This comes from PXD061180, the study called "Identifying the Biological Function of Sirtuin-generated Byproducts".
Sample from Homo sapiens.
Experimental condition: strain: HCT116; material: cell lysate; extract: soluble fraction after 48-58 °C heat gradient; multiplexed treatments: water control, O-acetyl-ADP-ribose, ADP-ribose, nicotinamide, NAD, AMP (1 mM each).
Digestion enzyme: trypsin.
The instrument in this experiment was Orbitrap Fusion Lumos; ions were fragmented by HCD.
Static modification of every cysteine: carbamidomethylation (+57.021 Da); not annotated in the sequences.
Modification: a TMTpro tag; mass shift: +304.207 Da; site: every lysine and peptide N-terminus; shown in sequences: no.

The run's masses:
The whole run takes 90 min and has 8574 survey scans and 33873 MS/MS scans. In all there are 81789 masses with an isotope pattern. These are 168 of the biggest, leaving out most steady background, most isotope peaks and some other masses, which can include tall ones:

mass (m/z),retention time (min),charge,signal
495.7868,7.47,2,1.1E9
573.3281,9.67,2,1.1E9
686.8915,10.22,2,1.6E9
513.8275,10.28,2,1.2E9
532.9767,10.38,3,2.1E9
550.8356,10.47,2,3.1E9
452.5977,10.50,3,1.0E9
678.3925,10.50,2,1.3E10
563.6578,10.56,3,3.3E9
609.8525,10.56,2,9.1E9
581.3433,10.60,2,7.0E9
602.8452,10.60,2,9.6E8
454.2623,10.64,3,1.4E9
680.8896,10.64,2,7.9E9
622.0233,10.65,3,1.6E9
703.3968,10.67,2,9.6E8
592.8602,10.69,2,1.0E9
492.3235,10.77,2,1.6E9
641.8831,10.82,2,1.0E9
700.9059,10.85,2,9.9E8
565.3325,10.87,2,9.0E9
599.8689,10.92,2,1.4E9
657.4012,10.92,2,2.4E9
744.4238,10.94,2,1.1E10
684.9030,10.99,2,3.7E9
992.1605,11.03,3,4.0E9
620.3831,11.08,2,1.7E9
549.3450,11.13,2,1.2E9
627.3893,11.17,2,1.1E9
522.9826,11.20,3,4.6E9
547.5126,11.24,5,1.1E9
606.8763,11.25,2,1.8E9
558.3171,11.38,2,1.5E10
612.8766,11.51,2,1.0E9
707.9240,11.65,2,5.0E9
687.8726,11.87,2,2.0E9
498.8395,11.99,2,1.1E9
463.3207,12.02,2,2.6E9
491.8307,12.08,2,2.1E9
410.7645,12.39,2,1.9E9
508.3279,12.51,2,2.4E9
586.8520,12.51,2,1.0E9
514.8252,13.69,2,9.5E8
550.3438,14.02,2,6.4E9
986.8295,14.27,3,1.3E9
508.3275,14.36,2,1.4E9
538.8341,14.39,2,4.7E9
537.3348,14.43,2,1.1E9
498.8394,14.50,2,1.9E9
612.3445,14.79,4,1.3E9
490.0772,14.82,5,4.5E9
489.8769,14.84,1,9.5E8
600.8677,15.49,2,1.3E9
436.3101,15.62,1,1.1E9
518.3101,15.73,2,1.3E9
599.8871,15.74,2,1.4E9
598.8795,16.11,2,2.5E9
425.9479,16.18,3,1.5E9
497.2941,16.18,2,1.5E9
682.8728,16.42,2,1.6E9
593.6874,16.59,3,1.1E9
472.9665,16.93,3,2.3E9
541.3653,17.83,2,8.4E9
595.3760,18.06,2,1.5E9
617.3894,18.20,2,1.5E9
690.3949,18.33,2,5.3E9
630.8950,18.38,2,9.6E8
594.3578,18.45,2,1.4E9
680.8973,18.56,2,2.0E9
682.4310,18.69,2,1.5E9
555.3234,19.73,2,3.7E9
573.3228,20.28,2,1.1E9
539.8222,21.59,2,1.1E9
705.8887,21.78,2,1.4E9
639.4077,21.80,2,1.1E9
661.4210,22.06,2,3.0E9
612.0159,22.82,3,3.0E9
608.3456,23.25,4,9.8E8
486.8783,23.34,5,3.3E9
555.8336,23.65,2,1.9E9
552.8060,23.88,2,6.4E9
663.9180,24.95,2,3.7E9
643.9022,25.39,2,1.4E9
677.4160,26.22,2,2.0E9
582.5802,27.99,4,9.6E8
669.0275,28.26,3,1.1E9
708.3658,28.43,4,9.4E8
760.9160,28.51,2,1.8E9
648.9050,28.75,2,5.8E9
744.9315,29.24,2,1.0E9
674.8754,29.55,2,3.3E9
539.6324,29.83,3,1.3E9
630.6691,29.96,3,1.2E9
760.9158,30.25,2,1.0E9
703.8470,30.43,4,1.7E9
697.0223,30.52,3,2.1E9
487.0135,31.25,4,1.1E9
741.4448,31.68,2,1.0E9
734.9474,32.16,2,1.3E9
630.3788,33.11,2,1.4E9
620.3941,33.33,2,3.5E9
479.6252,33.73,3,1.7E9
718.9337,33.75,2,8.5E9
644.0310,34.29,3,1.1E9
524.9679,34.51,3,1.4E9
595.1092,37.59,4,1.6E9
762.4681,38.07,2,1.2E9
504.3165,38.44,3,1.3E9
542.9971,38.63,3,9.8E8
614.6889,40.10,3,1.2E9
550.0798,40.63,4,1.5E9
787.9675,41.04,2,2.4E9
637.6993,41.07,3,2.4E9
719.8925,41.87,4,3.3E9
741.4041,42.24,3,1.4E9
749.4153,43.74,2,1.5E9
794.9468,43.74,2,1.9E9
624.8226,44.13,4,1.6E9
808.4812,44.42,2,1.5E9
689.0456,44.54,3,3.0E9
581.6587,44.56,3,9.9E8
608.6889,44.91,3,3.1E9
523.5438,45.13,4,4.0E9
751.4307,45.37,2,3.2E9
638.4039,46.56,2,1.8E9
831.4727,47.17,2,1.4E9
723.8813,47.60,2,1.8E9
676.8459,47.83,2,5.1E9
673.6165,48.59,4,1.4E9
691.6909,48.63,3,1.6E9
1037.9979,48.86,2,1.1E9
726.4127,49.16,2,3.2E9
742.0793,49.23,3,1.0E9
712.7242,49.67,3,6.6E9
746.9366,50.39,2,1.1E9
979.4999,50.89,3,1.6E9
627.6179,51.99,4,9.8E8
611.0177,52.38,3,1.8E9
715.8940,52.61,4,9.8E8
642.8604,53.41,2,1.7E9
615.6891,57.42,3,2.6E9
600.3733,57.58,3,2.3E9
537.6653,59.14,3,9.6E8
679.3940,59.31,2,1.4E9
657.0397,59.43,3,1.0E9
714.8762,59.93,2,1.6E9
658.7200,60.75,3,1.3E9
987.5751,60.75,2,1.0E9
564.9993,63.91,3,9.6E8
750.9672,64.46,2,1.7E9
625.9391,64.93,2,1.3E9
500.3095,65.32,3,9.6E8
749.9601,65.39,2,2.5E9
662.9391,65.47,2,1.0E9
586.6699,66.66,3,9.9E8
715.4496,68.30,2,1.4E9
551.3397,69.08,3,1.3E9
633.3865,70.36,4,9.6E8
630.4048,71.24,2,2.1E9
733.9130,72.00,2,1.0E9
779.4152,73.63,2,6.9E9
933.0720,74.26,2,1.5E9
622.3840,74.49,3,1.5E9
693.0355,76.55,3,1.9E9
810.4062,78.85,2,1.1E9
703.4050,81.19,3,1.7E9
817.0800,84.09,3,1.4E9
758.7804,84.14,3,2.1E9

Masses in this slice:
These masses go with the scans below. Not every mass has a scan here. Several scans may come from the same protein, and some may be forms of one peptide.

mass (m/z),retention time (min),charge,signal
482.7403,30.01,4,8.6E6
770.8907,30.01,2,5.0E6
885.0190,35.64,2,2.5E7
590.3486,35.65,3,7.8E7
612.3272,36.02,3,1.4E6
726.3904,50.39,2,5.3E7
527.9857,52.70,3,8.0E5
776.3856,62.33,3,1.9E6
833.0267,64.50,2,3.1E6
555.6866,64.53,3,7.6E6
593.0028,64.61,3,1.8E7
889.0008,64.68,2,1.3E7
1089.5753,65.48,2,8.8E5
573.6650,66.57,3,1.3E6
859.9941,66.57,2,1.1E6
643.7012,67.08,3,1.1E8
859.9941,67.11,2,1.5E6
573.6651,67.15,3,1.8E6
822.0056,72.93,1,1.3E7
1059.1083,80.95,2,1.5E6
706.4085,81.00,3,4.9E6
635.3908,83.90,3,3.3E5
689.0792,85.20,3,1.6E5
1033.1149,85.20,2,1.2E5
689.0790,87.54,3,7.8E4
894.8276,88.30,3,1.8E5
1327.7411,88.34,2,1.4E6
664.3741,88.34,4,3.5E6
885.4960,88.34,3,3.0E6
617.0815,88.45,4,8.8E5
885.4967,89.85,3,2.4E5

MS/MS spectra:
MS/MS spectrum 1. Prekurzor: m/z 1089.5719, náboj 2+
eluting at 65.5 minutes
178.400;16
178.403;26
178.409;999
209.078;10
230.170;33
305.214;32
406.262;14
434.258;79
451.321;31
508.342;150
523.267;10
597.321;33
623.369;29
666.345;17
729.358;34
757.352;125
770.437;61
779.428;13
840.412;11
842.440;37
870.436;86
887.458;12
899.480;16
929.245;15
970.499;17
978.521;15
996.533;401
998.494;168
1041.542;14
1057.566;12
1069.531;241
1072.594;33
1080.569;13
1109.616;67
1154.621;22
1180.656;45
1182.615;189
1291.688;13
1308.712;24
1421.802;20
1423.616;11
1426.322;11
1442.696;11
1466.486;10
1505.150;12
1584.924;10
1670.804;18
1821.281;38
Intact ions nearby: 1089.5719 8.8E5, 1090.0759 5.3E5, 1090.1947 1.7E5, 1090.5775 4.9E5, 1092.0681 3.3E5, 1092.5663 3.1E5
Sequences that fit:
1. EYCIQALPEFDGK - 0.99
Peak annotations: {"996.533": "y6", "1069.531": "b6", "1182.615": "b7", "998.494": "b5", "508.342": "y2", "757.352": "b3", "870.436": "b4", "434.258": "b1", "1109.616": "y7", "770.437": "y4", "1180.656": "y8", "842.440": "a4", "729.358": "a3", "597.321": "b2", "305.214": "cleaved tag", "451.321": "y1", "623.369": "y3", "1308.712": "y9", "1154.621": "a7", "1421.802": "y10", "1670.804": "b11", "970.499": "a5", "899.480": "y5", "978.521": "y6-H2O", "1041.542": "a6", "406.262": "a1", "1291.688": "y9-NH3", "1080.569": "precursor-H2O^2"}

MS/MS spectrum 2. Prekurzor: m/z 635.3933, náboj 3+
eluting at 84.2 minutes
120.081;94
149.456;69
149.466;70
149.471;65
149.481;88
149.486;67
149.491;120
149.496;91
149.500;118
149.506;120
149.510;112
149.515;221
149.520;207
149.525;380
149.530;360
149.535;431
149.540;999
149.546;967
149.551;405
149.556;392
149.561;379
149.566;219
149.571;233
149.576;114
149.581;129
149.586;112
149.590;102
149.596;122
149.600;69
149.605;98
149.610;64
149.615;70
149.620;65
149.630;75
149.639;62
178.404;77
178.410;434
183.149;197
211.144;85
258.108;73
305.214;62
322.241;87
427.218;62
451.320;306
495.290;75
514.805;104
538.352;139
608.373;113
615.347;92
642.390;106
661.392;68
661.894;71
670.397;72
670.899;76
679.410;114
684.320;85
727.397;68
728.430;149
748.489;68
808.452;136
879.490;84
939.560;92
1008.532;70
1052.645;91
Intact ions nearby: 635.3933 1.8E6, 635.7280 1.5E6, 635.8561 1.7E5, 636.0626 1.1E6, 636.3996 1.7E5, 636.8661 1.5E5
Sequences that fit:
1. LSHPLLEQLLPALR - 0.60
Peak annotations: {"642.390": "b3", "939.560": "y8", "1052.645": "y9", "305.214": "cleaved tag"}

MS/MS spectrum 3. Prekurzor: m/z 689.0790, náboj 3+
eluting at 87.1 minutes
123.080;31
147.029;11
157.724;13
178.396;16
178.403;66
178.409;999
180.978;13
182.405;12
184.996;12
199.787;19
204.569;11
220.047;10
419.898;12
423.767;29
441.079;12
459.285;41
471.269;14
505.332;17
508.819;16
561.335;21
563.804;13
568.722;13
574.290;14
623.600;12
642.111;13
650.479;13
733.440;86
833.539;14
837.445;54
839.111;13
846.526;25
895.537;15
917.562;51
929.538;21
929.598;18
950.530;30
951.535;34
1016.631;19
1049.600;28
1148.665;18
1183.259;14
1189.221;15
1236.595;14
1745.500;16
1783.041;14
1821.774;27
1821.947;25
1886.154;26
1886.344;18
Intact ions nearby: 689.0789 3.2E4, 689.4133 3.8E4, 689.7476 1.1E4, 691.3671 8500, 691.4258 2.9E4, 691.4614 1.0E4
Sequences that fit:
1. TVLDLAVVLFETATLR - 0.99
Peak annotations: {"733.440": "b4", "837.445": "y7", "917.562": "b6", "951.535": "y8+i", "950.530": "y8", "1049.600": "y9", "846.526": "b5", "561.335": "y5", "1016.631": "b7", "1148.665": "y10", "505.332": "b2"}

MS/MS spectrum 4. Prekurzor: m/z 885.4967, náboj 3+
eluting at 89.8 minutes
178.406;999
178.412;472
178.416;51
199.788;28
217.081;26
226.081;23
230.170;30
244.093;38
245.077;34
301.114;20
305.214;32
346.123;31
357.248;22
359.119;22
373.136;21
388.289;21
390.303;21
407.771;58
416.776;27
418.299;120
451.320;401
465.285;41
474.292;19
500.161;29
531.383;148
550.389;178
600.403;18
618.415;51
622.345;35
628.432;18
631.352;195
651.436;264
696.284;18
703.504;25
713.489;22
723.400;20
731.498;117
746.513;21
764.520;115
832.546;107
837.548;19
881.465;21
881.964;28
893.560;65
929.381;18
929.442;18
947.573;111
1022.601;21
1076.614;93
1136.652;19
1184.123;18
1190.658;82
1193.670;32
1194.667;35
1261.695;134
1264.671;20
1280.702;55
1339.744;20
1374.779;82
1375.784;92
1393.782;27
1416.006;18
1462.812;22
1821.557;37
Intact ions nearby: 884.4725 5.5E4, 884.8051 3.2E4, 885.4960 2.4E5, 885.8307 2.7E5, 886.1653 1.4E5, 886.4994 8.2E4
Sequences that fit:
1. LISLTDENALSGNEELTVK - 0.99
Peak annotations: {"451.320": "y1", "651.436": "y3", "550.389": "y2", "531.383": "b2", "1261.695": "b9", "418.299": "b1", "731.498": "b4", "764.520": "y4", "947.573": "b6", "832.546": "b5", "1076.614": "b7", "1375.784": "y10-H2O", "1190.658": "b8", "1374.779": "b10", "893.560": "y5", "1280.702": "y9", "618.415": "b3", "244.093": "internal-EN", "1194.667": "y8+i", "245.077": "internal-DE", "305.214": "cleaved tag", "1193.670": "y8", "346.123": "internal-TDE", "1393.782": "y10", "217.081": "internal-TD", "703.504": "a4", "226.081": "internal-EN-H2O", "713.489": "b4-H2O", "359.119": "internal-DEN", "746.513": "y4-H2O", "1022.601": "y6", "373.136": "internal-NEE", "390.303": "a1", "301.114": "internal-GNE", "1136.652": "y7", "600.403": "b3-H2O"}

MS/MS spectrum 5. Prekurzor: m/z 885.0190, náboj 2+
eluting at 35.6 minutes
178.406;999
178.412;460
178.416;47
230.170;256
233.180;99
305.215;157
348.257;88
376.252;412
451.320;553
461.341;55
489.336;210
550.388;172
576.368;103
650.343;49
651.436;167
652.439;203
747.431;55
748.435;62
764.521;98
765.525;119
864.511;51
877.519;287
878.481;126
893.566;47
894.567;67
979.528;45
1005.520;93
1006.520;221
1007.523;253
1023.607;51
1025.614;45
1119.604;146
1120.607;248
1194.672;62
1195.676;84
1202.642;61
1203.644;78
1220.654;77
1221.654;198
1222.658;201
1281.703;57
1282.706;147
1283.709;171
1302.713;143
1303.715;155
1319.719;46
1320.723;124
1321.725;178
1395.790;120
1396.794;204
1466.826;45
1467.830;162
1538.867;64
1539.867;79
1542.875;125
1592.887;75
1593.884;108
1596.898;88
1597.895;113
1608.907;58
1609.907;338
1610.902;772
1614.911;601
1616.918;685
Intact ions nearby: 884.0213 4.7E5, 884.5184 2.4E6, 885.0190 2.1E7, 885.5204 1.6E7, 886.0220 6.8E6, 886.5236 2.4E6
Compared with scan 4, the neutral mass is about 885.44 Da lighter. The peaks in common include scan 4's y1, y2, y3, y4 and y5. Moved by the same mass: that scan's b9 to 376.252 (b1 here), b10 to 489.336 (b2 here).
Sequences that fit:
1. ALSGNEELTVK - 0.99
Peak annotations: {"451.320": "y1", "376.252": "b1", "489.336": "b2", "550.388": "y2", "651.436": "y3", "305.215": "cleaved tag", "576.368": "b3", "764.521": "y4", "1005.520": "b7", "348.257": "a1", "747.431": "b5", "461.341": "a2", "893.566": "y5"}

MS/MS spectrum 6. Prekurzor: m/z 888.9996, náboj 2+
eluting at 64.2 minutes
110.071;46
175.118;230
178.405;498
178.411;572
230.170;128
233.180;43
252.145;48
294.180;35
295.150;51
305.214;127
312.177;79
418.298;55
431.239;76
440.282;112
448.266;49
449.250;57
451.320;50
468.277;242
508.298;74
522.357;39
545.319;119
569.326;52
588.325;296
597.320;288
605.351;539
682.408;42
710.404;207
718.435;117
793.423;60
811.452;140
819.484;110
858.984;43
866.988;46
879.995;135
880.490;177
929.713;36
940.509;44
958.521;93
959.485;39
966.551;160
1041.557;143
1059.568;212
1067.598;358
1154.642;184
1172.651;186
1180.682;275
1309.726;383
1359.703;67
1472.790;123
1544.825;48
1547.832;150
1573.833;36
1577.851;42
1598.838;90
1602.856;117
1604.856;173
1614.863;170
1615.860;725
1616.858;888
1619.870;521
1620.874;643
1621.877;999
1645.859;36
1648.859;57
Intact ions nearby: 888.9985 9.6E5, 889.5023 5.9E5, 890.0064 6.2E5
Sequences that fit:
1. YEITFTLPPVHR - 0.99
Peak annotations: {"605.351": "y5", "1309.726": "y11", "1067.598": "y9", "588.325": "y5-NH3", "597.320": "b2", "1180.682": "y10", "468.277": "b1", "175.118": "y1", "1059.568": "b6", "710.404": "b3", "1172.651": "b7", "1154.642": "b7-H2O", "880.490": "precursor-NH3^2", "966.551": "y8", "1041.557": "b6-H2O", "811.452": "b4", "879.995": "precursor-H2O^2", "305.214": "cleaved tag", "718.435": "y6", "440.282": "a1", "819.484": "y7", "958.521": "b5", "312.177": "y2", "431.239": "internal-PPVH", "508.298": "y4", "569.326": "a2", "295.150": "y2-NH3", "110.071": "immonium H", "940.509": "b5-H2O", "682.408": "a3", "294.180": "internal-PPV"}

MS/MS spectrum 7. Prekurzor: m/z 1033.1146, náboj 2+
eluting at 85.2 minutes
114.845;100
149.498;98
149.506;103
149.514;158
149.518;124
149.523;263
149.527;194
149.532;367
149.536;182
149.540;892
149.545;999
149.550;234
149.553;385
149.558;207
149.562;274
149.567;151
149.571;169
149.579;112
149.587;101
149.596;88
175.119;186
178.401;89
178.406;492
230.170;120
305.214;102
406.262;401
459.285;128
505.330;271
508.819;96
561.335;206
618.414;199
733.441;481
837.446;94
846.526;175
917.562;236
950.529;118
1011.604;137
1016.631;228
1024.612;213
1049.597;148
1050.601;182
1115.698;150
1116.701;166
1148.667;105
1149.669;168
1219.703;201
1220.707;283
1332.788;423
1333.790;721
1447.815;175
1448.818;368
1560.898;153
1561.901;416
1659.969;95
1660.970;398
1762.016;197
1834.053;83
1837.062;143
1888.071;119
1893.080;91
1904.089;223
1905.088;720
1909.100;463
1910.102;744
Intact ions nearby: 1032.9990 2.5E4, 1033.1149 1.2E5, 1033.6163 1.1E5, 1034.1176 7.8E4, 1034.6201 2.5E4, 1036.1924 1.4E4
Same neutral mass as scan 3, at another charge, but 2 min earlier. Recurring here: that scan's b5, b6, b7, y5, y7, y8, y9 and y10.
Sequences that fit:
1. TVLDLAVVLFETATLR - 0.99
Peak annotations: {"733.441": "b4", "1332.788": "y12", "406.262": "b1", "1220.707": "y11+i", "505.330": "b2", "917.562": "b6", "1016.631": "b7", "561.335": "y5", "1219.703": "y11", "618.414": "b3", "175.119": "y1", "1050.601": "y9+i", "1447.815": "y13", "846.526": "b5", "1116.701": "b8+i", "1560.898": "y14", "1115.698": "b8", "1049.597": "y9", "950.529": "y8", "1148.667": "y10", "305.214": "cleaved tag", "1659.969": "y15", "837.446": "y7"}

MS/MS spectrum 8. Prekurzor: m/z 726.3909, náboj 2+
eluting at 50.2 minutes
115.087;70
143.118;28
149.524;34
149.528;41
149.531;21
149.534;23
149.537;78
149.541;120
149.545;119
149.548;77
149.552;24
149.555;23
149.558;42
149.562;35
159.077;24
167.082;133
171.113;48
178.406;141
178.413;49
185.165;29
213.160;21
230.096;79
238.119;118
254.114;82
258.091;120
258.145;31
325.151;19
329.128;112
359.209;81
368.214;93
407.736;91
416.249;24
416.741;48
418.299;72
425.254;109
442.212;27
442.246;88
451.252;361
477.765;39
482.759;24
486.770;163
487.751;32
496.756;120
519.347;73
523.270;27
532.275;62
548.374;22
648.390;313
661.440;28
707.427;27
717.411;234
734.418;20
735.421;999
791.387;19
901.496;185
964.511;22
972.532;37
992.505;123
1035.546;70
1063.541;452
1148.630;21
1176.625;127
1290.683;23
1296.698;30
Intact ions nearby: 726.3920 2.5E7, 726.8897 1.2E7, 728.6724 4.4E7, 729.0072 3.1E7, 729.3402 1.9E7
Sequences that fit:
1. LTESPCALVAS - 0.99
Peak annotations: {"735.421": "b4", "1063.541": "b7", "648.390": "b3", "717.411": "b4-H2O", "1176.625": "b8", "992.505": "b6", "258.091": "internal-PC", "329.128": "internal-PCA", "230.096": "internal-PC-CO", "519.347": "b2", "418.299": "b1", "1035.546": "a7", "171.113": "internal-VA", "258.145": "y3-H2O", "185.165": "internal-LV-CO", "143.118": "internal-VA-CO", "442.212": "internal-PCAL", "707.427": "a4", "159.077": "y2-H2O", "964.511": "a6", "1148.630": "a8", "213.160": "internal-LV"}

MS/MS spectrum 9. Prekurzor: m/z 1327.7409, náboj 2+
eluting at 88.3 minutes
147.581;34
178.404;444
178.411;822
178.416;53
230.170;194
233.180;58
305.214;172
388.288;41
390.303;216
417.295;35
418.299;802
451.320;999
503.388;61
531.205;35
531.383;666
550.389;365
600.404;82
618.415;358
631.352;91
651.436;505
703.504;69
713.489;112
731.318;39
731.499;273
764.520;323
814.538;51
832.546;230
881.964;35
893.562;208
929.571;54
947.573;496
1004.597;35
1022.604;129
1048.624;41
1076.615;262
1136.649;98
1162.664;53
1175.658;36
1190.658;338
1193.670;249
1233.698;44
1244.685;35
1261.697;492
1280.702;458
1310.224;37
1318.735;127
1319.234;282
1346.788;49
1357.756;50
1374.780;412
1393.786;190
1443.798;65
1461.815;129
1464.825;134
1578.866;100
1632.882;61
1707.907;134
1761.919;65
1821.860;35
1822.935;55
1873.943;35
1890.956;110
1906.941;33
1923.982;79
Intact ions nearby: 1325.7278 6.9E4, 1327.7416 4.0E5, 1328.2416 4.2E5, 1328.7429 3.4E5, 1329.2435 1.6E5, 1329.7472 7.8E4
The same neutral mass as scan 4, at another charge, but 2 min earlier. Shared peaks include that scan's y3, y4, y5, y6, y7, y8, y9 and y10.
Sequences that fit:
1. LISLTDENALSGNEELTVK - 0.99
Peak annotations: {"451.320": "y1", "418.299": "b1", "531.383": "b2", "651.436": "y3", "947.573": "b6", "1261.697": "b9", "1280.702": "y9", "1374.780": "b10", "550.389": "y2", "618.415": "b3", "1190.658": "b8", "764.520": "y4", "1319.234": "precursor-NH3^2", "731.499": "b4", "1076.615": "b7", "1193.670": "y8", "832.546": "b5", "390.303": "a1", "893.562": "y5", "1393.786": "y10", "305.214": "cleaved tag", "1464.825": "y11", "1707.907": "y13", "1461.815": "b11", "1022.604": "y6", "1318.735": "precursor-H2O^2", "713.489": "b4-H2O", "1890.956": "b15", "1578.866": "y12", "1136.649": "y7", "600.404": "b3-H2O", "1923.982": "y15", "703.504": "a4", "1761.919": "b14", "1443.798": "b11-H2O", "503.388": "a2", "1632.882": "b13", "1822.935": "y14", "929.571": "b6-H2O", "1162.664": "a8", "814.538": "b5-H2O", "1357.756": "b10-NH3", "1346.788": "a10", "1233.698": "a9", "1048.624": "a7", "1175.658": "y8-H2O", "1004.597": "y6-H2O", "1873.943": "b15-NH3", "1906.941": "y15-NH3"}

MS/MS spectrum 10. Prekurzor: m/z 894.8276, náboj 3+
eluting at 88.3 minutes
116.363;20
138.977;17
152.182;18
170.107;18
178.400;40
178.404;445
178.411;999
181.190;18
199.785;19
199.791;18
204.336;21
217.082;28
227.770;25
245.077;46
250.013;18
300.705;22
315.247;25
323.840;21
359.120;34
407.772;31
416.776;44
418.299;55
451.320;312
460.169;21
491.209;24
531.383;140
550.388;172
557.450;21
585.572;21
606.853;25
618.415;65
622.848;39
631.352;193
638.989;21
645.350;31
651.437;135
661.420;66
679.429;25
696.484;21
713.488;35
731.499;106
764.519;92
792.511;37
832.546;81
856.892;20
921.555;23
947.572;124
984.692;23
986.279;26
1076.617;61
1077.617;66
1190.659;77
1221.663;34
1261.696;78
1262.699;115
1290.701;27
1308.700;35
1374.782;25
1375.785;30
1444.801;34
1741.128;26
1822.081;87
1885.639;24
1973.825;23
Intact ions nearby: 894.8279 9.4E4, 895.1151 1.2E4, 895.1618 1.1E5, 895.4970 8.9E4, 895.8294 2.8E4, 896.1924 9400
Relative to scan 4, this peptide measures about 27.99 Da heavier. The peaks in common include that scan's b5, b6, b7, b8, b9, b10, y1 and y2. Shifted by that mass: that scan's y3 to 679.429, y4 to 792.511, y5 to 921.555, y8 to 1221.663, y9 to 1308.700.
Sequences that fit:
1. LISLTDENALSGNEELT(+27.99)VK - 0.85
Peak annotations: {"451.320": "y1", "550.388": "y2", "531.383": "b2", "947.572": "b6", "1262.699": "b9+i", "731.499": "b4", "832.546": "b5", "1261.696": "b9", "1190.659": "b8", "1077.617": "b7+i", "661.420": "y3-H2O", "618.415": "b3", "1076.617": "b7", "418.299": "b1", "792.511": "y4", "713.488": "b4-H2O", "1308.700": "y9", "359.120": "internal-DEN", "1221.663": "y8", "1375.785": "b10+i", "679.429": "y3", "1374.782": "b10", "921.555": "y5", "460.169": "internal-TDEN"}

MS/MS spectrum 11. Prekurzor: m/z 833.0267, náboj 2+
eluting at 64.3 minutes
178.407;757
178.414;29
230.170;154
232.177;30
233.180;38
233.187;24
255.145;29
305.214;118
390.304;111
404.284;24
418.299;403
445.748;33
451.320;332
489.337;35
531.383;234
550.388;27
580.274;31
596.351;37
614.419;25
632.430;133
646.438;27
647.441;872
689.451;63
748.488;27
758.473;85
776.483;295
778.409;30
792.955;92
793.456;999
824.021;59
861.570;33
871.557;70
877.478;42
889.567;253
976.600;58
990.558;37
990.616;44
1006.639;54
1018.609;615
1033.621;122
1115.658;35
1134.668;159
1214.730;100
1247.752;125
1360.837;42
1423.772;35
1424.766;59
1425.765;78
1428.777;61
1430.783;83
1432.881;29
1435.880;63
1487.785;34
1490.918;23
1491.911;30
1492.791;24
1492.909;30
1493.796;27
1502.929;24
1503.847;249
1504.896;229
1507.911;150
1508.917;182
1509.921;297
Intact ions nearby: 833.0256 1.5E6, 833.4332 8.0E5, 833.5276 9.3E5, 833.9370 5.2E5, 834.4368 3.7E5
Sequences that fit:
1. LLTGSLEPVK - 0.99
Peak annotations: {"647.441": "y3", "1018.609": "b7", "418.299": "b1", "451.320": "y1", "776.483": "b5", "889.567": "b6", "531.383": "b2", "1134.668": "y8", "632.430": "b3", "1247.752": "y9", "1033.621": "y7", "305.214": "cleaved tag", "390.304": "a1", "1214.730": "b9", "758.473": "b5-H2O", "871.557": "b6-H2O", "689.451": "b4", "824.021": "precursor-H2O^2", "976.600": "y6", "990.616": "a7", "1115.658": "b8", "861.570": "a6", "748.488": "a5", "550.388": "y2", "614.419": "b3-H2O"}

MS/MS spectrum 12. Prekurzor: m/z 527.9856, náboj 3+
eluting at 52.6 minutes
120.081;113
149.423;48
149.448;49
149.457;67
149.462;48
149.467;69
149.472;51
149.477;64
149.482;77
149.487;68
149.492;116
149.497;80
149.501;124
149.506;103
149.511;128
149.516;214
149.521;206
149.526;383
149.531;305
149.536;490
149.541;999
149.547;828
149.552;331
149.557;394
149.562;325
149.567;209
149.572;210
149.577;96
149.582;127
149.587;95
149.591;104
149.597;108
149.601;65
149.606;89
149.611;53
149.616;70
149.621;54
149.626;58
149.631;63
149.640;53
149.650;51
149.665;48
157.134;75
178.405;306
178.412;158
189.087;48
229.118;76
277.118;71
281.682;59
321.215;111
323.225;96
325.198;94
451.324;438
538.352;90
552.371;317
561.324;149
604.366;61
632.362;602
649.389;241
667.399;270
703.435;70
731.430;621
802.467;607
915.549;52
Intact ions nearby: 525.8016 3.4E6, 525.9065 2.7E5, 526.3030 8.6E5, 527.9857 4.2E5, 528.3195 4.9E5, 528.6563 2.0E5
Sequences that fit: unidentified

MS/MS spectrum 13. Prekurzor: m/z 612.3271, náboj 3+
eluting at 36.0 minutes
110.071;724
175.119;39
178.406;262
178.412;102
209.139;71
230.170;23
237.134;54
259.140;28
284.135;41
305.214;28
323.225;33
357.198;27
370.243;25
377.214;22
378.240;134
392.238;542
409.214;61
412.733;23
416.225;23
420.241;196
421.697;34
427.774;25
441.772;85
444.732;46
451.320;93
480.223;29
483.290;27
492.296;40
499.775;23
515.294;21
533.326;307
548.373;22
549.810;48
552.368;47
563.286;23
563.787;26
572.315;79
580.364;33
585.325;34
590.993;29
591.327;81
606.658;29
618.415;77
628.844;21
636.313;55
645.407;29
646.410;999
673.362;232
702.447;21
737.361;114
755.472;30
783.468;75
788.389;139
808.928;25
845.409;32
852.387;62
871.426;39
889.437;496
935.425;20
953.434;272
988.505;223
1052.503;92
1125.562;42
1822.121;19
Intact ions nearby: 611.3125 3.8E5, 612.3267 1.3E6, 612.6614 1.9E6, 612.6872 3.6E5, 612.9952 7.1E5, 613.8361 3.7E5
Sequences that fit:
1. N(+0.98)LLHVTDTGVGM(+15.99)TR - 0.99
Peak annotations: {"646.410": "b3", "110.071": "immonium H", "392.238": "b4^2", "889.437": "y9-CH4SO", "533.326": "b2", "953.434": "y9", "673.362": "y7-CH4SO", "988.505": "y10-CH4SO", "420.241": "b1", "788.389": "y8-CH4SO", "737.361": "y7", "1052.503": "y10", "441.772": "b5^2", "591.327": "b8-H2O^2", "572.315": "y6-CH4SO", "618.415": "a3", "783.468": "b4", "209.139": "internal-HV-CO", "852.387": "y8", "636.313": "y6", "237.134": "internal-HV", "549.810": "b7^2", "1125.562": "y11-CH4SO", "492.296": "b6^2", "175.119": "y1", "755.472": "a4", "590.993": "precursor-CH4SO^3", "480.223": "y4", "305.214": "cleaved tag", "259.140": "y2-NH3", "483.290": "b6-H2O^2", "416.225": "y4-CH4SO", "628.844": "b9^2", "515.294": "y5-CH4SO", "935.425": "y9-H2O"}

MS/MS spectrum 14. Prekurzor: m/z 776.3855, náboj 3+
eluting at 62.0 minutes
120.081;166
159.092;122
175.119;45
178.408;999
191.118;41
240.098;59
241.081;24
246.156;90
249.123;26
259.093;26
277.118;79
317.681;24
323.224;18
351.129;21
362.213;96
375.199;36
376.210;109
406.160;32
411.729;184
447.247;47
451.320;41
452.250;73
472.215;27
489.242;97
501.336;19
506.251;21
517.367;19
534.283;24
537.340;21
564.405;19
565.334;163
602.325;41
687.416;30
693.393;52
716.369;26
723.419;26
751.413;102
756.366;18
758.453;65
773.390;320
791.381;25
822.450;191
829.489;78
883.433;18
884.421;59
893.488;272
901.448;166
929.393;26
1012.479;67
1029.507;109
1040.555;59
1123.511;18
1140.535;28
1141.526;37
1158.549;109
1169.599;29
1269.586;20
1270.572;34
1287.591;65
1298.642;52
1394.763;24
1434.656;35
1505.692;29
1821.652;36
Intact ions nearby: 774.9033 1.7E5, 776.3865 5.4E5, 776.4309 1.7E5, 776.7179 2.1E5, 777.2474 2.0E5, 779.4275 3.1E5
Sequences that fit:
1. M(+15.99)LWAAFEEQQGNINEAR - 0.99
Peak annotations: {"773.390": "y7", "893.488": "b5", "822.450": "b4", "120.081": "immonium F", "901.448": "y8", "565.334": "b2", "159.092": "immonium W", "1029.507": "y9", "1158.549": "y10", "751.413": "b3", "489.242": "y4", "246.156": "y2", "277.118": "internal-FE", "829.489": "b5-CH4SO", "452.250": "b1", "1012.479": "y9-NH3", "758.453": "b4-CH4SO", "1287.591": "y11", "1040.555": "b6", "884.421": "y8-NH3", "1298.642": "b8", "175.119": "y1", "602.325": "y5", "1141.526": "y10-NH3", "375.199": "y3", "1434.656": "y12", "1270.572": "y11-NH3", "406.160": "internal-FEE", "687.416": "b3-CH4SO", "1505.692": "y13", "1169.599": "b7", "1140.535": "y10-H2O", "472.215": "y4-NH3", "259.093": "internal-EE", "249.123": "internal-FE-CO", "716.369": "y6", "723.419": "a3", "241.081": "internal-EE-H2O", "537.340": "a2", "506.251": "y9-H2O^2", "1269.586": "y11-H2O", "501.336": "b2-CH4SO", "756.366": "y7-NH3", "883.433": "y8-H2O"}

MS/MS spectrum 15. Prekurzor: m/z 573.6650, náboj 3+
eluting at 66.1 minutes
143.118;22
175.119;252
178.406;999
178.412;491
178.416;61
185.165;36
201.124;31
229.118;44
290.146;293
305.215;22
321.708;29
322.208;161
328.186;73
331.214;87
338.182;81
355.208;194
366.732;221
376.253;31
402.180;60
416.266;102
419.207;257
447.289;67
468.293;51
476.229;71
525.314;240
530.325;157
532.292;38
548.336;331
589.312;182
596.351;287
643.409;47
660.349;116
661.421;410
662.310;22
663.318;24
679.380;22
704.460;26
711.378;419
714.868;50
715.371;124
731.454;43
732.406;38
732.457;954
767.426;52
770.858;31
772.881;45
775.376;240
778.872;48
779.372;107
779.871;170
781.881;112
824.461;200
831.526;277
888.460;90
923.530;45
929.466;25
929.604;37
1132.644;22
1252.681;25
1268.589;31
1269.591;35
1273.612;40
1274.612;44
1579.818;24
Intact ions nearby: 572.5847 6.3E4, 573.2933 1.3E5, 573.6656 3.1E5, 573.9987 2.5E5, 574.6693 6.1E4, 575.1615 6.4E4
Sequences that fit:
1. AATLAVLDAGIPM(+15.99)R - 0.95
Peak annotations: {"732.457": "b5", "711.378": "y7-CH4SO", "661.421": "b4", "548.336": "b3", "596.351": "y6-CH4SO", "831.526": "b6", "419.207": "y3", "175.119": "y1", "775.376": "y7", "525.314": "y5-CH4SO", "824.461": "y8-CH4SO", "355.208": "y3-CH4SO", "589.312": "y5", "530.325": "b3-H2O", "660.349": "y6", "888.460": "y8", "328.186": "internal-VLD", "447.289": "b2", "402.180": "y3-NH3", "468.293": "y4-CH4SO", "643.409": "b4-H2O", "923.530": "y9-CH4SO", "532.292": "y4", "376.253": "b1", "704.460": "a5", "305.215": "cleaved tag"}

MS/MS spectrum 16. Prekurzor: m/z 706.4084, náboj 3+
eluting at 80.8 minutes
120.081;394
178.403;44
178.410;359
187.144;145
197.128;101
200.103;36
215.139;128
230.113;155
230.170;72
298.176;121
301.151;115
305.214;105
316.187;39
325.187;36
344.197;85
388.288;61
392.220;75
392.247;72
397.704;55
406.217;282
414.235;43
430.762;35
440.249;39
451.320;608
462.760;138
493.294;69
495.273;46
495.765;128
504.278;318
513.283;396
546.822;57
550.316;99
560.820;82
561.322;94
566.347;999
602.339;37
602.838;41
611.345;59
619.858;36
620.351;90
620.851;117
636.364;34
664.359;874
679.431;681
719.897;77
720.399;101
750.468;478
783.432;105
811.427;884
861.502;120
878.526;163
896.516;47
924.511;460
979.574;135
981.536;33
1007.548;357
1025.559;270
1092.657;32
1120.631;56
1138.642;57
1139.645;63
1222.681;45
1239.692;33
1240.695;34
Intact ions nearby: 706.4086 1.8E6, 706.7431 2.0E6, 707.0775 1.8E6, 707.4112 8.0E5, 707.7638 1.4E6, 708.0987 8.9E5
Sequences that fit:
1. STGNFLTLTQAIDK - 0.99
Peak annotations: {"566.347": "y2", "811.427": "b5", "664.359": "b4", "679.431": "y3", "451.320": "y1", "750.468": "y4", "924.511": "b6", "120.081": "immonium F", "1007.548": "b7-H2O", "1025.559": "b7", "878.526": "y5", "230.113": "internal-TQ", "187.144": "internal-LT-CO", "979.574": "y6", "215.139": "internal-LT", "298.176": "internal-TLT-H2O", "861.502": "y5-NH3", "301.151": "internal-TQA", "305.214": "cleaved tag", "783.432": "a5", "197.128": "internal-LT-H2O", "550.316": "b3", "392.247": "b1", "493.294": "b2", "1139.645": "b8+i", "1138.642": "b8", "1120.631": "b8-H2O", "896.516": "a6", "414.235": "internal-LTQA", "316.187": "internal-TLT", "200.103": "internal-QA", "430.762": "y5-H2O^2", "1240.695": "b9+i", "636.364": "a4", "1239.692": "b9", "1092.657": "y7"}

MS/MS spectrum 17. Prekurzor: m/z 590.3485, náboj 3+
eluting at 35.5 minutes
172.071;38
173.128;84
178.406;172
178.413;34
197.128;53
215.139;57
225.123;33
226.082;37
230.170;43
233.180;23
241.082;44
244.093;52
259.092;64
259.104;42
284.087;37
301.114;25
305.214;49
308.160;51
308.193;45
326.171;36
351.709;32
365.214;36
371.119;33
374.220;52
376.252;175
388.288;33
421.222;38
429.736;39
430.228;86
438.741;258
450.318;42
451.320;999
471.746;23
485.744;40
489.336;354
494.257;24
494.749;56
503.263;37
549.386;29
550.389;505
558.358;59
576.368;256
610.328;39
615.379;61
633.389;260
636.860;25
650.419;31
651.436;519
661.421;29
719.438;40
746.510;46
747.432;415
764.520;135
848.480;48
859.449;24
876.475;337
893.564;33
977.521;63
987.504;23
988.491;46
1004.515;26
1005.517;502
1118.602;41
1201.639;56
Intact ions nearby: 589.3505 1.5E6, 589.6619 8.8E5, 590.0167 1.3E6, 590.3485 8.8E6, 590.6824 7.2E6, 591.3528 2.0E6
The same neutral mass as scan 5, at another charge and at about the same time. Recurring here: scan 5's b3, b5, b7, y1, y2, y3, y4 and y5.
Sequences that fit:
1. ALSGNEELTVK - 0.99
Peak annotations: {"451.320": "y1", "651.436": "y3", "550.389": "y2", "1005.517": "b7", "747.432": "b5", "489.336": "b2", "876.475": "b6", "633.389": "b4", "576.368": "b3", "376.252": "b1", "764.520": "y4", "259.092": "internal-EE", "977.521": "a7", "615.379": "b4-H2O", "558.358": "b3-H2O", "215.139": "internal-LT", "1201.639": "b9-H2O", "197.128": "internal-LT-H2O", "244.093": "internal-NE", "305.214": "cleaved tag", "848.480": "a6", "746.510": "y4-H2O", "988.491": "b7-NH3", "241.082": "internal-EE-H2O", "259.104": "internal-SGN", "1118.602": "b8", "719.438": "a5", "172.071": "internal-GN", "226.082": "internal-NE-H2O", "893.564": "y5", "301.114": "internal-GNE", "859.449": "b6-NH3", "987.504": "b7-H2O"}

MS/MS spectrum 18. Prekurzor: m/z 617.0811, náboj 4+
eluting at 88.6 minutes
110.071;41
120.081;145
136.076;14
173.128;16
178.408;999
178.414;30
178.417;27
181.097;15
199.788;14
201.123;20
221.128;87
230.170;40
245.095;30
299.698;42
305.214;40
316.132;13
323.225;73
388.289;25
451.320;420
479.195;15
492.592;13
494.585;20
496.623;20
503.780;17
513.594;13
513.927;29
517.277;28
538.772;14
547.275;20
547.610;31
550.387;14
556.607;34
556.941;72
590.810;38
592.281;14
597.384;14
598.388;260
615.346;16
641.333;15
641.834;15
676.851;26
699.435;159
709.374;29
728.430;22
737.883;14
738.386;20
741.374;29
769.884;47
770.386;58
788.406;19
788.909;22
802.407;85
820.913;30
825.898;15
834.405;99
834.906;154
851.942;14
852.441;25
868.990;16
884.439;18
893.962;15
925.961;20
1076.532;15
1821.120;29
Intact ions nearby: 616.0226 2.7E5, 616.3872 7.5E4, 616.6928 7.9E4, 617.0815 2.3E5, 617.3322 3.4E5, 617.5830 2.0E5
Sequences that fit:
1. PM(+15.99)AYIHFTAEGEVTFK - 0.95
Peak annotations: {"451.320": "y1", "598.388": "y2", "699.435": "y3", "834.906": "b12^2+i", "120.081": "immonium F", "834.405": "b12^2", "770.386": "b11^2+i", "769.884": "b11^2", "299.698": "y2^2", "110.071": "immonium H", "305.214": "cleaved tag", "590.810": "b7^2", "741.374": "b10^2", "517.277": "b6^2", "676.851": "b9^2", "641.834": "b8^2+i", "641.333": "b8^2", "136.076": "immonium Y"}

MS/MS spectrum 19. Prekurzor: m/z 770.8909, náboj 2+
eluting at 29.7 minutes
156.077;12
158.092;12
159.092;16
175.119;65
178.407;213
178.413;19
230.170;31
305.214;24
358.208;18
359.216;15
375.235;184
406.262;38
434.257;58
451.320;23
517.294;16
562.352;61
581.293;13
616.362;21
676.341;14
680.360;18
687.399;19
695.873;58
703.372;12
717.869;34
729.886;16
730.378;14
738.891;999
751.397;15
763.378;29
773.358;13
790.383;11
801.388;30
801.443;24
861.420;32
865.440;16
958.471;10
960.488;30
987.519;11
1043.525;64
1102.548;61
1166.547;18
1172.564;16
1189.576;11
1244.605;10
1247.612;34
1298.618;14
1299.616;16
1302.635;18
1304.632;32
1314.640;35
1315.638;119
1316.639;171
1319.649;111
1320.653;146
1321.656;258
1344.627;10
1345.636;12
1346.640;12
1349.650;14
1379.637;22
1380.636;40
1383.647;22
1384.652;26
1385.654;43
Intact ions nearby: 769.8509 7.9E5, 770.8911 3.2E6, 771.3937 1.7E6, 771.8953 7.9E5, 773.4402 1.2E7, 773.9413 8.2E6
Sequences that fit:
1. EM(+15.99)VANWDSLR - 0.99
Peak annotations: {"738.891": "precursor-CH4SO^2", "375.235": "y3", "175.119": "y1", "1043.525": "y9-CH4SO", "1102.548": "b7-CH4SO", "434.257": "b1", "406.262": "a1", "861.420": "y7", "960.488": "y8", "801.443": "b5-CH4SO", "305.214": "cleaved tag", "616.362": "b3-CH4SO", "687.399": "b4-CH4SO", "358.208": "y3-NH3", "1166.547": "b7", "680.360": "b3", "517.294": "b2-CH4SO", "865.440": "b5", "159.092": "immonium W", "751.397": "b4", "676.341": "y5", "773.358": "y6-NH3", "581.293": "b2", "158.092": "y1-NH3", "1189.576": "b8-CH4SO", "987.519": "b6-CH4SO", "790.383": "y6"}

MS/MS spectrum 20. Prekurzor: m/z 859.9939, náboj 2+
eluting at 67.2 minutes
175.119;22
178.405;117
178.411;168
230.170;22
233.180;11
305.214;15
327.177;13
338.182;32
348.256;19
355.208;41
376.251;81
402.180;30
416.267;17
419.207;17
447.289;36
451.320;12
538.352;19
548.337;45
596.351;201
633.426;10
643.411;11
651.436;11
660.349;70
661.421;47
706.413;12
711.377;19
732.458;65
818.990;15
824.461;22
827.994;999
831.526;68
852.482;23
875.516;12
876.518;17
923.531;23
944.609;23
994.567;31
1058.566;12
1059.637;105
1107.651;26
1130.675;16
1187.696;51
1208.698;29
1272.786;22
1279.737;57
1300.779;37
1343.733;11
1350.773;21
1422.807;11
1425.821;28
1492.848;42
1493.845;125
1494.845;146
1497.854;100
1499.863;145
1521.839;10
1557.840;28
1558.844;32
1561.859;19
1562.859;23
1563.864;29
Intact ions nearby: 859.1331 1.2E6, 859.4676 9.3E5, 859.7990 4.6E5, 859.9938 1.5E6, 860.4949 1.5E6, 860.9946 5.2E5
The same neutral mass as scan 15, in a different charge state. The peaks in common include scan 15's b2, b3, b4, b5, b6, y1, y3 and y6.
Sequences that fit:
1. AATLAVLDAGIPM(+15.99)R - 0.95
Peak annotations: {"827.994": "precursor-CH4SO^2", "596.351": "y6-CH4SO", "1059.637": "b8", "376.251": "b1", "660.349": "y6", "831.526": "b6", "732.458": "b5", "1279.737": "y13-CH4SO", "1187.696": "b10", "661.421": "b4", "548.337": "b3", "355.208": "y3-CH4SO", "1300.779": "b11", "447.289": "b2", "994.567": "y10-CH4SO", "402.180": "y3-NH3", "1208.698": "y12-CH4SO", "1107.651": "y11-CH4SO", "944.609": "b7", "923.531": "y9-CH4SO", "1272.786": "a11", "824.461": "y8-CH4SO", "175.119": "y1", "348.256": "a1", "711.377": "y7-CH4SO", "419.207": "y3", "1130.675": "b9", "305.214": "cleaved tag", "1058.566": "y10", "643.411": "b4-H2O", "1343.733": "y13", "633.426": "a4"}

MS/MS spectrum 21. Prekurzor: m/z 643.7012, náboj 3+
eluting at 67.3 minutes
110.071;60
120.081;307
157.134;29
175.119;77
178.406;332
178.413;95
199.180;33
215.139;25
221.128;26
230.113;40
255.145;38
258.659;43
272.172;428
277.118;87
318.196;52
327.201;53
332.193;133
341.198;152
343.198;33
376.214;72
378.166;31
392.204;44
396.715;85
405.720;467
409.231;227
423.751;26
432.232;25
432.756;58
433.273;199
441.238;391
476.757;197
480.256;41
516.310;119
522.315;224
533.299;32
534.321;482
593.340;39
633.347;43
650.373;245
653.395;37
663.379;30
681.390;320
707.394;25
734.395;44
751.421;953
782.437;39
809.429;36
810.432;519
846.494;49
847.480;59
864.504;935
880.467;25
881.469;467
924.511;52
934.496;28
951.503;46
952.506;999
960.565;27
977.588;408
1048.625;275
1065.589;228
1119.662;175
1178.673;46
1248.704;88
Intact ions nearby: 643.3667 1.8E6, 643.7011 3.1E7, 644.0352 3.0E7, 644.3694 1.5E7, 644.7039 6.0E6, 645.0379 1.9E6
Sequences that fit:
1. QTFEAAILTQLHPR - 0.99
Peak annotations: {"952.506": "b6", "751.421": "y6", "864.504": "y7", "810.432": "b4", "534.321": "b2", "881.469": "b5", "272.172": "y2", "977.588": "y8", "681.390": "b3", "120.081": "immonium F", "1048.625": "y9", "650.373": "y5", "1065.589": "b7", "409.231": "y3", "522.315": "y4", "433.273": "b1", "1119.662": "y10", "516.310": "b2-H2O", "1248.704": "y11", "277.118": "internal-FE", "175.119": "y1", "376.214": "y6^2", "110.071": "immonium H", "847.480": "y7-NH3", "432.756": "y7^2", "924.511": "a6", "846.494": "y7-H2O", "1178.673": "b8", "734.395": "y6-NH3", "392.204": "y3-NH3", "633.347": "y5-NH3", "480.256": "internal-TQLH", "230.113": "internal-TQ", "782.437": "a4", "255.145": "y2-NH3", "653.395": "a3", "343.198": "internal-LTQ", "378.166": "internal-TFE", "663.379": "b3-H2O", "934.496": "b6-H2O", "960.565": "y8-NH3", "423.751": "y7-H2O^2", "215.139": "internal-LT"}

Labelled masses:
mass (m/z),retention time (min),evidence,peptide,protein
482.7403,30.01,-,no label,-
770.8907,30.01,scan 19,EM(+15.99)VANWDSLR,LARS1
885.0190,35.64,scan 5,ALSGNEELTVK,HSP90B1
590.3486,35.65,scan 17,ALSGNEELTVK,HSP90B1
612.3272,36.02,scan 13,N(+0.98)LLHVTDTGVGM(+15.99)TR,HSP90B1
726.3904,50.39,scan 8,LTESPCALVAS,HSP90B1
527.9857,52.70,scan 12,no label,-
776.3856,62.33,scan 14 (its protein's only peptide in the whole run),M(+15.99)LWAAFEEQQGNINEAR,PRPF39 (rests on one peptide)
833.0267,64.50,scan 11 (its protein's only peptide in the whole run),LLTGSLEPVK,MTERF3 (rests on one peptide)
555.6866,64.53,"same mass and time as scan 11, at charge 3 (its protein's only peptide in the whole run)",LLTGSLEPVK,MTERF3 (rests on one peptide)
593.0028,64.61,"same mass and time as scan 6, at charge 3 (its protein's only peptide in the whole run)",YEITFTLPPVHR,ADISSP (rests on one peptide)
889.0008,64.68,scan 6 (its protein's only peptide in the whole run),YEITFTLPPVHR,ADISSP (rests on one peptide)
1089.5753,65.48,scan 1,EYCIQALPEFDGK,HSP90B1 (or a close relative)
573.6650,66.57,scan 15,AATLAVLDAGIPM(+15.99)R,EXOSC4
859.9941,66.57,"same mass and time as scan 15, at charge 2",AATLAVLDAGIPM(+15.99)R,EXOSC4
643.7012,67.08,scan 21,QTFEAAILTQLHPR,EXOSC4
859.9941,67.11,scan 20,AATLAVLDAGIPM(+15.99)R,EXOSC4
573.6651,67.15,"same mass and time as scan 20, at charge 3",AATLAVLDAGIPM(+15.99)R,EXOSC4
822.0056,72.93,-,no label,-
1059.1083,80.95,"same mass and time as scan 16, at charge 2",STGNFLTLTQAIDK,LARS1
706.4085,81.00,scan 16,STGNFLTLTQAIDK,LARS1
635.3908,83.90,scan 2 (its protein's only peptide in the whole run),LSHPLLEQLLPALR (uncertain),"NCAPG2, if the peptide is right (rests on one peptide)"
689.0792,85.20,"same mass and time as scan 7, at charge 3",TVLDLAVVLFETATLR,HSP90B1
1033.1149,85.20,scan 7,TVLDLAVVLFETATLR,HSP90B1
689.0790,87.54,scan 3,TVLDLAVVLFETATLR,HSP90B1
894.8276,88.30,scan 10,LISLTDENALSGNEELT(+27.99)VK,HSP90B1
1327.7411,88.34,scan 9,LISLTDENALSGNEELTVK,HSP90B1
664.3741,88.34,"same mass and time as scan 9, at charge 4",LISLTDENALSGNEELTVK,HSP90B1
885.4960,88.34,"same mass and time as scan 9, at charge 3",LISLTDENALSGNEELTVK,HSP90B1
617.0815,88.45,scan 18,PM(+15.99)AYIHFTAEGEVTFK,HSP90B1
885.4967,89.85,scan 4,LISLTDENALSGNEELTVK,HSP90B1

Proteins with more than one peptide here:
- Scans 1, 3, 4, 5, 7, 8, 9, 10, 13, 17 and 18: 7 peptides of Endoplasmin (HSP90B1, P14625). These scans cover residues 117-135, 143-156, 369-384, 574-586, 640-650 and 709-724 of its 803 residues. 1 of the peptides could also come from a close relative.
- Scans 15, 20 and 21: 2 peptides of Exosome complex component RRP41 (EXOSC4, Q9NPD3). These scans cover residues 105-118 and 141-154 of its 245 residues.
- Scans 16 and 19: 2 peptides of Leucine--tRNA ligase, cytoplasmic (LARS1, Q9P2J5). These scans cover residues 720-733 and 776-785 of its 1176 residues.